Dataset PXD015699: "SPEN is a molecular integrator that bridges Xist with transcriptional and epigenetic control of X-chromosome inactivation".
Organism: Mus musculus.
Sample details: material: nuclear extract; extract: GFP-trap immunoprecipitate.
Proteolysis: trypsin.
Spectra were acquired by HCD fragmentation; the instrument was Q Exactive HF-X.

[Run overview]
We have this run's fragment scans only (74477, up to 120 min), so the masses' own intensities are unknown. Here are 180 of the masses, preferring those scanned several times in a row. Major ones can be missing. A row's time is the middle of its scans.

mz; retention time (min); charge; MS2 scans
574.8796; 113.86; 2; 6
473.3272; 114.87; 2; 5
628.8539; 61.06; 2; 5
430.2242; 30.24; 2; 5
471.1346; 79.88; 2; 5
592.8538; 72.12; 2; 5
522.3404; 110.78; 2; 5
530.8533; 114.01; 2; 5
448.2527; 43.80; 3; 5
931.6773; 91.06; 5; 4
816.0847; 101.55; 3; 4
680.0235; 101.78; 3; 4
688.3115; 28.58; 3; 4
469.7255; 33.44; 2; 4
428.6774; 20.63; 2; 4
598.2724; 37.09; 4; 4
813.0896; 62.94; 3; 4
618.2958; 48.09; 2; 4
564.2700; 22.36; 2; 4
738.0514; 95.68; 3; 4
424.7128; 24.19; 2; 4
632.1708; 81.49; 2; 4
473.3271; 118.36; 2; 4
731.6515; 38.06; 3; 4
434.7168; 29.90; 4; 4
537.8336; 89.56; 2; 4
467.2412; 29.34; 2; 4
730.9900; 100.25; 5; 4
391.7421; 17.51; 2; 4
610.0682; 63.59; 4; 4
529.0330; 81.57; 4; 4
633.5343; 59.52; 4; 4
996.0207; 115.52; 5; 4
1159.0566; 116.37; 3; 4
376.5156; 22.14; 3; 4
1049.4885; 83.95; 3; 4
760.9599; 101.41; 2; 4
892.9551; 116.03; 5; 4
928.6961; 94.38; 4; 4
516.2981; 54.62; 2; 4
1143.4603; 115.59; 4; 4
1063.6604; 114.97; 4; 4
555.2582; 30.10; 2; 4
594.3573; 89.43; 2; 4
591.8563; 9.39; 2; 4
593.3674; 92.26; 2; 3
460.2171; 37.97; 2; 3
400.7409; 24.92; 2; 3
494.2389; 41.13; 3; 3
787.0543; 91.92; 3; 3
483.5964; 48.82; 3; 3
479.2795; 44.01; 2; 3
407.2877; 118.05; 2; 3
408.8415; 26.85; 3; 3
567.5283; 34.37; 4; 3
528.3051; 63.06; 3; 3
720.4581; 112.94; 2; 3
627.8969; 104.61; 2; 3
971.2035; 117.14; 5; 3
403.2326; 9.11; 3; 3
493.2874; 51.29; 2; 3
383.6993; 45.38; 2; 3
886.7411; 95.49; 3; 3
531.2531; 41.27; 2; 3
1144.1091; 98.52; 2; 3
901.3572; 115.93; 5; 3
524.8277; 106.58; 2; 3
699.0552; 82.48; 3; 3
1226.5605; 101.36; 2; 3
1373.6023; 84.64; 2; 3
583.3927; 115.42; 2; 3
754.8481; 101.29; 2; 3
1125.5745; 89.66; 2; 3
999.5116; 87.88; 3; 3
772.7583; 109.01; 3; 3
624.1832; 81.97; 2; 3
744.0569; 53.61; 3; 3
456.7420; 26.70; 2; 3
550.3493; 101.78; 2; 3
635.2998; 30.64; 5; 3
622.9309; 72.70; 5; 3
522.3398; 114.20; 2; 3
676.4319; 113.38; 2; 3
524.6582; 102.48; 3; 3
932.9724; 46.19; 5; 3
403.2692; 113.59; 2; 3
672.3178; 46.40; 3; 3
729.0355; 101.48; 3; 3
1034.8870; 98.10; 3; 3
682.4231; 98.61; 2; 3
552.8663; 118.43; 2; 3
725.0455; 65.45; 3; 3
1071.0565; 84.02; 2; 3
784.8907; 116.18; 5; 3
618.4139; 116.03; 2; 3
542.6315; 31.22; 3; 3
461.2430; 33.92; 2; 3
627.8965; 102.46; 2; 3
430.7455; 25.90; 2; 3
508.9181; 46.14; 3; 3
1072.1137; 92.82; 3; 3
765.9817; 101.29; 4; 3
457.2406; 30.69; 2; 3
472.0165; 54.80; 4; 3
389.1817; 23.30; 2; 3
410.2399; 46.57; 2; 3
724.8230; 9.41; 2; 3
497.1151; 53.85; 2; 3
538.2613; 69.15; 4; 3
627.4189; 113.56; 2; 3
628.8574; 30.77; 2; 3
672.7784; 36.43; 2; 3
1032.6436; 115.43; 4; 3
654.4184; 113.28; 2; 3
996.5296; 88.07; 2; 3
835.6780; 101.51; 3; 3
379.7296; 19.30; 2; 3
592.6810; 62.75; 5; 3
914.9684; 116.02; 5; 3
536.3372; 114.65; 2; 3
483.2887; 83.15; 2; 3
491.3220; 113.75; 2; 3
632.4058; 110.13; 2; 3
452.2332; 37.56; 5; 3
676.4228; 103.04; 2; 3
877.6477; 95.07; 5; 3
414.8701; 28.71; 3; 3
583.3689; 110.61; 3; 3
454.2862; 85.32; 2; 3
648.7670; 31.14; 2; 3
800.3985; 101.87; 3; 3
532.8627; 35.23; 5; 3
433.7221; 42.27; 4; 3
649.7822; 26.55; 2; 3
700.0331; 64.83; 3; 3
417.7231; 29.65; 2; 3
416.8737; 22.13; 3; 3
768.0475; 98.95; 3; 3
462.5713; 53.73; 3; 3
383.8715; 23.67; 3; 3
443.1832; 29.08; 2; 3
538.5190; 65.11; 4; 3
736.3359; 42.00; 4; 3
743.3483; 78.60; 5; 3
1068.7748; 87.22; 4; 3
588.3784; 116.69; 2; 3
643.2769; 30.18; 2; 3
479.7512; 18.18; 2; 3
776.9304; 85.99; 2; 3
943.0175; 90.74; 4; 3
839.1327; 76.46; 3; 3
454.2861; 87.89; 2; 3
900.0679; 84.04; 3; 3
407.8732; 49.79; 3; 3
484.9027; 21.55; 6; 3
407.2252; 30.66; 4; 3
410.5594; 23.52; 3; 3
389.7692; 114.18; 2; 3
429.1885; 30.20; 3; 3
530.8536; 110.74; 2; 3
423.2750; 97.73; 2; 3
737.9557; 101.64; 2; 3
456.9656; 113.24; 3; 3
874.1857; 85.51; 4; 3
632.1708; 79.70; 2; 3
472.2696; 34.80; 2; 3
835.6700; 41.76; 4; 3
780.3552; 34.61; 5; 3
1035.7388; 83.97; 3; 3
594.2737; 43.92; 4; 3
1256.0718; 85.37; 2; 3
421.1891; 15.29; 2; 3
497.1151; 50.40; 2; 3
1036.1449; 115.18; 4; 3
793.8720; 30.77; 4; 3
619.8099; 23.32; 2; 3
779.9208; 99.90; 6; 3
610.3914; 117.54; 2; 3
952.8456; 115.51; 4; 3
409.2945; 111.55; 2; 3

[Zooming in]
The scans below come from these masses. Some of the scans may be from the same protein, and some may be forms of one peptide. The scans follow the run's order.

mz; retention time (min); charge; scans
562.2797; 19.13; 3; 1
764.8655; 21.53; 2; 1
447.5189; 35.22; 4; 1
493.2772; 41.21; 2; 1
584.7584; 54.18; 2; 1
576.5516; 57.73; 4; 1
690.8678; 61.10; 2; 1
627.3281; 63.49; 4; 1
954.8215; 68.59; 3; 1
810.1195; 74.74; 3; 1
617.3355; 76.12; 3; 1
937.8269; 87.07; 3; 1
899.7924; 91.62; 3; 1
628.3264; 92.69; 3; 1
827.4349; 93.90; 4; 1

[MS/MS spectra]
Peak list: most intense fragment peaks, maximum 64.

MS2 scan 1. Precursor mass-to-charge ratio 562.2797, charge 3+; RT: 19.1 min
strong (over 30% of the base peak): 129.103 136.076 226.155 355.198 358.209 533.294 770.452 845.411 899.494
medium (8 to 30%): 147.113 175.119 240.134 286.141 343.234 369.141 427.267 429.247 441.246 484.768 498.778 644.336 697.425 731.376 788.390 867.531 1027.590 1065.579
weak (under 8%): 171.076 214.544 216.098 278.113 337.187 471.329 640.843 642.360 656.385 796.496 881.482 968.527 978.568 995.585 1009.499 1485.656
Ions assigned:
y1	175.119
y6	656.385
y9	968.527
y9++	484.768
y10	1065.579
y10++	533.294
y12++	640.843
Leading candidate: ESSTSQPPSQAGPQKR
Match confidence: 0.90
Source protein: G2 and S phase-expressed protein 1 (Gtse1, Q8R080)
Another precursor seems to contribute: KQAVPEKPVK, charge 2, m/z 562.35; its peaks: y1 147.113, y3 343.234, b4 427.267, y4 471.329, y6 697.425, y7 796.496, y8 867.531, y9 995.585

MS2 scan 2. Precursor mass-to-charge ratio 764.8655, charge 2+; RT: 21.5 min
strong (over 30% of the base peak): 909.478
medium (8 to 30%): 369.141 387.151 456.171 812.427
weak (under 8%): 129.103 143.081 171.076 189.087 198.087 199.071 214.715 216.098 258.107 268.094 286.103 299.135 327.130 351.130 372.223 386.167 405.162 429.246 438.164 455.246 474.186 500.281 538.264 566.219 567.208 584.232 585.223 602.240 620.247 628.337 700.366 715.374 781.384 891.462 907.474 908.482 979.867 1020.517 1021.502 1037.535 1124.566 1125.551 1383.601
Against scan 1, the neutral mass is about 156.10 Da lighter. Moved by the same mass, divided by the ion's charge: scan 1's y6 to 500.281 (y5 here), y9 to 812.427 (y8 here), y10 to 909.478 (y9 here), y10++ to 455.246 (y9++ here).
Ions assigned:
y3	372.223
y4	429.246
y5	500.281
y6	628.337
y7	715.374
y8	812.427
y9	909.478
y9++	455.246
y10	1037.535
y11	1124.566
b4	405.162
b6	620.247
y1-H2O	129.103
y9-H2O	891.462
y10-NH3	1020.517
b2-H2O	199.071
b3-H2O	286.103
b4-H2O	387.151
b5-H2O	474.186
b6-H2O	602.240
a2	189.087
int(SQ-H2O)	198.087
int(SQ)	216.098
int(PPSQAG)	538.264
Leading candidate: ESSTSQPPSQAGPQK
Match confidence: 0.99
Source protein: G2 and S phase-expressed protein 1 (Gtse1, Q8R080)

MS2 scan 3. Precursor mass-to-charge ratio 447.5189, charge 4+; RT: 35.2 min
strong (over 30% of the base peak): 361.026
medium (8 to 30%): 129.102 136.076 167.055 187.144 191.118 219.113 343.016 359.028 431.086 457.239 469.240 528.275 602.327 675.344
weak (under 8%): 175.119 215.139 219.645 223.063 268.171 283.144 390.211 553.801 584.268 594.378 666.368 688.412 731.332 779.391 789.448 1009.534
Ions assigned:
y6	688.412
y7	789.448
y9	1009.534
y10++	553.801
y11++	602.327
y12++	666.368
y1-H2O	129.102
imm(Y)	136.076
Leading candidate: KTLLKPPGYTGNLTRK
Match confidence: 0.90
Source protein: G2 and S phase-expressed protein 1 (Gtse1, Q8R080)

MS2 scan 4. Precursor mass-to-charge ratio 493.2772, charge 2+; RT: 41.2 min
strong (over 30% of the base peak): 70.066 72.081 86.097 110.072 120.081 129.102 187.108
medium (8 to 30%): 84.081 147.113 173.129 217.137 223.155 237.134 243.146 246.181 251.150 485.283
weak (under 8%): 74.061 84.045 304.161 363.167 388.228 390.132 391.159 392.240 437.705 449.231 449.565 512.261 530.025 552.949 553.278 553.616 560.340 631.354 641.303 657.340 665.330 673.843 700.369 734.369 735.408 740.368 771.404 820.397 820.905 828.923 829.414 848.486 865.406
Ions assigned:
y1	147.113
y2	246.181
y6	735.408
y7	848.486
b2	251.150
b4	512.261
b5	641.303
b6	740.368
y1-H2O	129.102
a2	223.155
int(NFE)	391.159
imm(V)	72.081
imm(E-H2O)	84.045
imm(K-NH3)	84.081
imm(L/I)	86.097
imm(H)	110.072
imm(F)	120.081
Leading candidate: HINFEVVK
Match confidence: 0.99
Source protein: Protein pelota homolog (Pelo, Q80X73)

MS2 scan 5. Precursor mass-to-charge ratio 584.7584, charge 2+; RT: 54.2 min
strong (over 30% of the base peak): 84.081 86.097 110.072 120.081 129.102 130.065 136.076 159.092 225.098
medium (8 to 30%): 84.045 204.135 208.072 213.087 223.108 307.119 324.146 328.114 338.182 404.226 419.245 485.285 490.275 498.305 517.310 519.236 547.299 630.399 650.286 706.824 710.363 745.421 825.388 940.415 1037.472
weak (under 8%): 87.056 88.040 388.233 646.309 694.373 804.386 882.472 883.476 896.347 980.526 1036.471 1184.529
Ions assigned:
y3	419.245
y4	490.275
y5	547.299
y6	710.363
y7	825.388
y8	940.415
y9	1037.472
y9++	519.236
int(PDD)	328.114
imm(D)	88.040
imm(F)	120.081
imm(Y)	136.076
Leading candidate: MPDDYGAPRF
Match confidence: 0.99
Source protein: rRNA-processing protein FCF1 homolog (Fcf1, Q9CTH6)

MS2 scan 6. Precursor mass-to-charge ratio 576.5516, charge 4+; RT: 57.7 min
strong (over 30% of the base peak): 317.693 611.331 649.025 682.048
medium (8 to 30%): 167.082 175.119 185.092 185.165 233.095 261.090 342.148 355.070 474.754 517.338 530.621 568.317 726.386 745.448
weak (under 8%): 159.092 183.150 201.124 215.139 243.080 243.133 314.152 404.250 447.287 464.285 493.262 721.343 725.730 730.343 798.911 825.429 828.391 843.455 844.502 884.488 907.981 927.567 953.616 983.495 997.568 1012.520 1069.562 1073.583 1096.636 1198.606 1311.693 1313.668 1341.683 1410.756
Ions assigned:
y3	404.250
y4	517.338
y6	745.448
y9	1073.583
b12++	730.343
b12-H2O++	721.343
b14-H2O++	828.391
imm(W)	159.092
Leading candidate: ETAHWKPPPWNDVDILKEK
Match confidence: 0.85
Next best: another sequence or form - 0.15
Source protein: NADH dehydrogenase [ubiquinone] iron-sulfur protein 2, mitochondrial (Ndufs2, Q91WD5)

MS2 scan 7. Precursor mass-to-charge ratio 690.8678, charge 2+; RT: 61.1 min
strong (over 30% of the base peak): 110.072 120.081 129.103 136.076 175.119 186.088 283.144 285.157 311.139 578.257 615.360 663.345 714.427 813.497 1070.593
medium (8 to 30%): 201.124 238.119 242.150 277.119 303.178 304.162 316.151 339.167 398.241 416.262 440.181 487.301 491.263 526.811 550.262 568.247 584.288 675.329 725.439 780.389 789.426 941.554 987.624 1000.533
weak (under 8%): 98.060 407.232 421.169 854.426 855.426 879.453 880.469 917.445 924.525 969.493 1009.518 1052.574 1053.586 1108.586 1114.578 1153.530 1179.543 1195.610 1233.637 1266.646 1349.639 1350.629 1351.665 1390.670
Ions assigned:
y1	175.119
y2	303.178
y3	416.262
y4	487.301
y5	615.360
y6	714.427
y7	813.497
y8	941.554
y9	1070.593
b2	311.139
b3	440.181
b4	568.247
y8-NH3	924.525
y9-H2O	1052.574
a2	283.144
int(IQ)	242.150
int(VVQA)	398.241
int(YEQ)	421.169
imm(F)	120.081
imm(Y)	136.076
y9-H2O M+1	1053.586
Leading candidate: FYEQVVQAIQR
Match confidence: 0.99
Source protein: Protein pelota homolog (Pelo, Q80X73)
Another precursor seems to contribute: TVDFHFLTDER, charge 2, m/z 690.33; its peaks: b2 201.124, y2 304.162, b3 316.151, y6 780.389, y7 917.445, y9 1179.543

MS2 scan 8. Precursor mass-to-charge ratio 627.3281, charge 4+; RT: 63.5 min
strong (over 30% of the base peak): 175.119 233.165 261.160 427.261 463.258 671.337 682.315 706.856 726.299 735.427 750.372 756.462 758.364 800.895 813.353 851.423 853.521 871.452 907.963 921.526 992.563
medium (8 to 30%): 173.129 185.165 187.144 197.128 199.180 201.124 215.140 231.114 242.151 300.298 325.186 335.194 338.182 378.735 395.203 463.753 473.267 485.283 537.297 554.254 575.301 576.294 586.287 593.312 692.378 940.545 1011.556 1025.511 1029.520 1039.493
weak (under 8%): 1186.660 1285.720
Ions assigned:
y7++	463.258
y9++	586.287
y11++	671.337
y12++	706.856
y13++	750.372
y14++	800.895
y15++	851.423
y16++	907.963
b5	593.312
b6	692.378
b5-H2O	575.301
int(AGI)	242.151
Leading candidate: QFGFIVLTTSAGIMDHEEARRK
Match confidence: 0.90
Source protein: Small ribosomal subunit protein uS8 (Rps15a, P62245)
Another precursor seems to contribute: AAAPVQSEVLVMQSEYR, charge 3, m/z 626.65; its peaks: y1 175.119, y2 338.182, y4 554.254, y5 682.315, y6 813.353, y8 1025.511

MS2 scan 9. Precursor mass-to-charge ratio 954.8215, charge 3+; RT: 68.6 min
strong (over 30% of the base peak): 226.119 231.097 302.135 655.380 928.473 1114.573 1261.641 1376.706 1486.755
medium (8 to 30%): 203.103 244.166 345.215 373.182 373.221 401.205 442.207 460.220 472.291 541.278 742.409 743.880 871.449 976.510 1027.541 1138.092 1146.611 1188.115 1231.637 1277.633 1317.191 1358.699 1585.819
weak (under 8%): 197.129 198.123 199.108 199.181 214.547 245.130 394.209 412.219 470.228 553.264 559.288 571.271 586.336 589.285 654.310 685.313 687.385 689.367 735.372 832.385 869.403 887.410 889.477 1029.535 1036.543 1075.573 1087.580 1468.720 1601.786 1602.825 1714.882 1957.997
Ions assigned:
y2	244.166
y3	345.215
y7	655.380
y8	742.409
y9	871.449
y10	928.473
y11	1027.541
y12	1114.573
y13	1261.641
y15	1486.755
y15++	743.880
y16	1585.819
y20++	1036.543
y23++	1188.115
y24++	1231.637
b2	231.097
b3	302.135
b4	401.205
b6	589.285
b12	1277.633
b13	1376.706
y15-NH3++	735.372
b5-H2O	470.228
b6-H2O	571.271
b9-H2O	887.410
a2	203.103
int(VP)	197.129
int(PQ-CO)	198.123
int(TP)	199.108
int(PQ)	226.119
int(PF)	245.130
int(PFK)	373.221
int(PGGVT)	412.219
int(TNPF)	460.220
int(PFKV)	472.291
int(PQFSV)	559.288
Leading candidate: TEAVSTTTNPFKVPQFSVGESPGGVTPK
Match confidence: 0.99
Source protein: G2 and S phase-expressed protein 1 (Gtse1, Q8R080)

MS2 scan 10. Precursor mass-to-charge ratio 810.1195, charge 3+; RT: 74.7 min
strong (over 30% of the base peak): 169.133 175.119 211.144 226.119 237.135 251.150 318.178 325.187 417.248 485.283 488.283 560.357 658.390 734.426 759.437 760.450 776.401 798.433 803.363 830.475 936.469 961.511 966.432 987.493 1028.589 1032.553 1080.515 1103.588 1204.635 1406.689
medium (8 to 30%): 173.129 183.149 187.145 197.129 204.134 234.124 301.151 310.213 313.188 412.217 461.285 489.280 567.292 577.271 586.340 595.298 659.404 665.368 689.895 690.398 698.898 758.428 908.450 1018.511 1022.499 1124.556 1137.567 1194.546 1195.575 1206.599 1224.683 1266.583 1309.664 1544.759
Ions assigned:
y2	204.134
y3	318.178
y4	417.248
y5	488.283
y7	658.390
y8	759.437
y9	830.475
y10	961.511
y11	1032.553
y12	1103.588
y13	1204.635
b2	251.150
b4	461.285
b5	560.357
b10	1028.589
b14++	698.898
b15++	734.426
y3-NH3	301.151
b14-H2O++	689.895
int(VP-CO)	169.133
int(PL-CO)	183.149
int(VP)	197.129
int(PL)	211.144
int(PQ)	226.119
int(PLV)	310.213
int(VPQ)	325.187
int(PQVS)	412.217
b14-H2O++ M+1	690.398
Leading candidate: IHPLVPQVSGPVTAAMATGLAVNGK
Match confidence: 0.99
Source protein: Isoform 2 of Chromodomain Y-like protein (Cdyl, Q9WTK2-2) (or a close relative)
Another precursor seems to contribute: YERQPEYLDATGGTLHPYQMEGLNWLR, charge 4, m/z 810.14; its peaks: y1 175.119, b4 577.271, y6 758.428, b6 803.363, b7 966.432, y8 1018.511, b9 1194.546, y11 1406.689

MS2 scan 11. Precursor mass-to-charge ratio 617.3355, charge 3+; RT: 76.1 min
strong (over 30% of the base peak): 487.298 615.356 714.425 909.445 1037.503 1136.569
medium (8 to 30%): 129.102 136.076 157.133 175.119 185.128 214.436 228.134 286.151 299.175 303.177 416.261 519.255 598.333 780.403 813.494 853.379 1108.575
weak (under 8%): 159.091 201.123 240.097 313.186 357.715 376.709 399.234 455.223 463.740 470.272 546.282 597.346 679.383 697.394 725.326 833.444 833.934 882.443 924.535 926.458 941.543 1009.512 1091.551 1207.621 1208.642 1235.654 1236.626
Against scan 7, this peptide measures about 469.26 Da heavier. Recurring here: scan 7's y1, y2, y3, y4, y5, y6, y7 and y8. Moved by the same mass: scan 7's b2 to 780.403 (b6 here), b3 to 909.445 (b7 here), b4 to 1037.503 (b8 here).
Ions assigned:
y1	175.119
y2	303.177
y3	416.261
y4	487.298
y5	615.356
y6	714.425
y6++	357.715
y7	813.494
y8	941.543
y13++	833.444
b2	185.128
b4	470.272
b6	780.403
b7	909.445
b7++	455.223
b8	1037.503
b8++	519.255
b9	1136.569
y2-NH3	286.151
y3-NH3	399.234
y5-NH3	598.333
y6-NH3	697.394
a2	157.133
a8	1009.512
a9	1108.575
int(QV)	228.134
int(QAI)	313.186
imm(Y)	136.076
Leading candidate: ALERFYEQVVQAIQR
Match confidence: 0.99
Source protein: Protein pelota homolog (Pelo, Q80X73)

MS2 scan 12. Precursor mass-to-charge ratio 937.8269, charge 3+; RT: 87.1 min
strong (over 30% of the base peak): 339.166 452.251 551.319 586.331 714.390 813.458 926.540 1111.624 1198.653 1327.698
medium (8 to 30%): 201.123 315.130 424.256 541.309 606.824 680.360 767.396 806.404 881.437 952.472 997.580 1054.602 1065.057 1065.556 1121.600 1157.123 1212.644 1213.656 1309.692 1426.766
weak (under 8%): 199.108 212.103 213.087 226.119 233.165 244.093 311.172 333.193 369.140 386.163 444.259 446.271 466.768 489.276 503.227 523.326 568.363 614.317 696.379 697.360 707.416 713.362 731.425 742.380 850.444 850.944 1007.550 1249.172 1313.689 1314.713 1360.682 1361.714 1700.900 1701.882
Ions assigned:
y4	446.271
y17++	1007.550
y18++	1065.057
y19++	1121.600
y20++	1157.123
y21++	1213.656
y22++	1249.172
y23++	1313.689
b3	315.130
b4	386.163
y24-H2O++	1361.714
b4-NH3	369.140
b9-H2O	881.437
y18++ M+1	1065.556
Leading candidate: ANEALAIDTLLISDELFRHQDVATR
Match confidence: 0.90
Source protein: Protein pelota homolog (Pelo, Q80X73)

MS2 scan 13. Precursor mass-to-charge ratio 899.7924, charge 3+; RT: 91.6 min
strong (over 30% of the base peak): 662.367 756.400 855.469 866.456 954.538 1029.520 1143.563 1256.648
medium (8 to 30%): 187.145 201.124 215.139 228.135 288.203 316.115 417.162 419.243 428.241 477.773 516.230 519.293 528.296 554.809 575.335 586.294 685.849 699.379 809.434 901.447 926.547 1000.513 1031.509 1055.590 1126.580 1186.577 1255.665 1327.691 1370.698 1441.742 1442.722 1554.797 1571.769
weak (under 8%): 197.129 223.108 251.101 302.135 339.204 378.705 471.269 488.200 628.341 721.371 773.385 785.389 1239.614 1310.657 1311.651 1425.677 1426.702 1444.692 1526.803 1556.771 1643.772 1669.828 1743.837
Ions assigned:
y2	288.203
y3	419.243
y5	575.335
y6	662.367
y7	809.434
y8	866.456
y9	1029.520
y10	1143.563
y11	1256.648
y12	1327.691
y13	1442.722
y16	1743.837
b4	471.269
b5	586.294
b6	699.379
b7	756.400
b7++	378.705
b8	855.469
b8++	428.241
b9	954.538
b9++	477.773
b10	1055.590
b10++	528.296
b12	1255.665
b12++	628.341
b13	1370.698
b13++	685.849
b14	1441.742
b14++	721.371
y11-NH3	1239.614
y12-NH3	1310.657
y13-NH3	1425.677
b10-H2O++	519.293
b11-H2O++	554.809
a9	926.547
int(TV)	201.124
int(LN)	228.135
int(TAE)	302.135
int(AED)	316.115
int(TAED)	417.162
y12-NH3 M+1	1311.651
Leading candidate: NRTVDIGVVTAEDALNYGFSGVMLR
Match confidence: 0.99
Source protein: NADH dehydrogenase [ubiquinone] iron-sulfur protein 2, mitochondrial (Ndufs2, Q91WD5)

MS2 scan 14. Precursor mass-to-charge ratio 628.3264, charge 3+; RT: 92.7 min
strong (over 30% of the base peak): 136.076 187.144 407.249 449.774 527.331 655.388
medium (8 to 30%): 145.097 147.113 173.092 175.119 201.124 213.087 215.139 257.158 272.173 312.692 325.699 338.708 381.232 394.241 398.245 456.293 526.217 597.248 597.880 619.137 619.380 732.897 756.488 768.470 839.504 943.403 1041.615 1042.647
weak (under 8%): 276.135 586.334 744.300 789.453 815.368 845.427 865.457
Ions assigned:
y1	175.119
y2	272.173
y4	456.293
y5	527.331
y6	655.388
y7	768.470
y8	839.504
b2	173.092
a2	145.097
int(PDPSE)	526.217
int(PDPSEA)	597.248
Leading candidate: TAPDPSEAFQALQAALPR
Match confidence: 0.90
Source protein: TOG array regulator of axonemal microtubules protein 1 (Togaram1, Q6A070)

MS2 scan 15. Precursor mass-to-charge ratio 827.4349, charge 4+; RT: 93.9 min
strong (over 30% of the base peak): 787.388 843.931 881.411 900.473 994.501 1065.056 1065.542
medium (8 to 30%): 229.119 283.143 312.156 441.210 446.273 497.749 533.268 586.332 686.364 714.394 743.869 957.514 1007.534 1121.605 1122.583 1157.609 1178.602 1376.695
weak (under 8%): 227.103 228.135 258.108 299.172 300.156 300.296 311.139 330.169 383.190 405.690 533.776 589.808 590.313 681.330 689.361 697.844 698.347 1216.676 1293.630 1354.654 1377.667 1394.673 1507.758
Relative to scan 12, this peptide measures about 495.25 Da heavier. The peaks in common include that scan's y4, y17++, y18++ and y19++. Moved by the same mass: scan 12's b4 to 881.411 (b8 here).
Ions assigned:
y4	446.273
y6	689.361
y11++	686.364
y12++	743.869
y13++	787.388
y14++	843.931
y15++	900.473
y17++	1007.534
y18++	1065.056
y19++	1121.605
b6	681.330
b7++	405.690
b8	881.411
b8++	441.210
b9	994.501
b9++	497.749
b10	1065.542
b10++	533.268
b11	1178.602
b11++	589.808
b12	1293.630
b13	1394.673
b13++	697.844
b14	1507.758
b13-H2O	1376.695
b13-NH3	1377.667
a3	312.156
int(VE)	229.119
int(AID)	300.156
b11++ M+1	590.313
b13++ M+1	698.347
Leading candidate: [Gln->pyro-Glu]-QVERANEALAIDTLLISDELFRHQDVATR
Match confidence: 0.99
Source protein: Protein pelota homolog (Pelo, Q80X73)

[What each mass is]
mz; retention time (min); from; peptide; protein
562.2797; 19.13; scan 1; ESSTSQPPSQAGPQKR; Gtse1
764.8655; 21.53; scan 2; ESSTSQPPSQAGPQK; Gtse1
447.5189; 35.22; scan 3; KTLLKPPGYTGNLTRK; Gtse1
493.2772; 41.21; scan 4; HINFEVVK; Pelo
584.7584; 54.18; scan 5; MPDDYGAPRF; Fcf1
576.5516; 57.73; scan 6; ETAHWKPPPWNDVDILKEK; Ndufs2
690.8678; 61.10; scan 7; FYEQVVQAIQR; Pelo
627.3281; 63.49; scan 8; QFGFIVLTTSAGIMDHEEARRK; Rps15a
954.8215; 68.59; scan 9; TEAVSTTTNPFKVPQFSVGESPGGVTPK; Gtse1
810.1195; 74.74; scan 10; IHPLVPQVSGPVTAAMATGLAVNGK; Cdyl (or a close relative)
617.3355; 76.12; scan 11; ALERFYEQVVQAIQR; Pelo
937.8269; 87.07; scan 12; ANEALAIDTLLISDELFRHQDVATR; Pelo
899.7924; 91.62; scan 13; NRTVDIGVVTAEDALNYGFSGVMLR; Ndufs2
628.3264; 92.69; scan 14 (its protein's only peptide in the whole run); TAPDPSEAFQALQAALPR; Togaram1 (rests on one peptide)
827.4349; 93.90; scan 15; [Gln->pyro-Glu]-QVERANEALAIDTLLISDELFRHQDVATR; Pelo

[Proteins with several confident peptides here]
- Scans 1, 2, 3 and 9: 4 peptides of G2 and S phase-expressed protein 1 (Gtse1, Q8R080). These scans cover residues 198-213, 294-309 and 440-467 of its 741 residues.
- Scans 4, 7, 11, 12 and 15: 5 peptides of Protein pelota homolog (Pelo, Q80X73). These scans cover residues 181-203 and 298-326 of its 385 residues.
- Scans 6 and 13: 2 peptides of NADH dehydrogenase [ubiquinone] iron-sulfur protein 2, mitochondrial (Ndufs2, Q91WD5). These scans cover residues 57-75 and 270-294 of its 463 residues.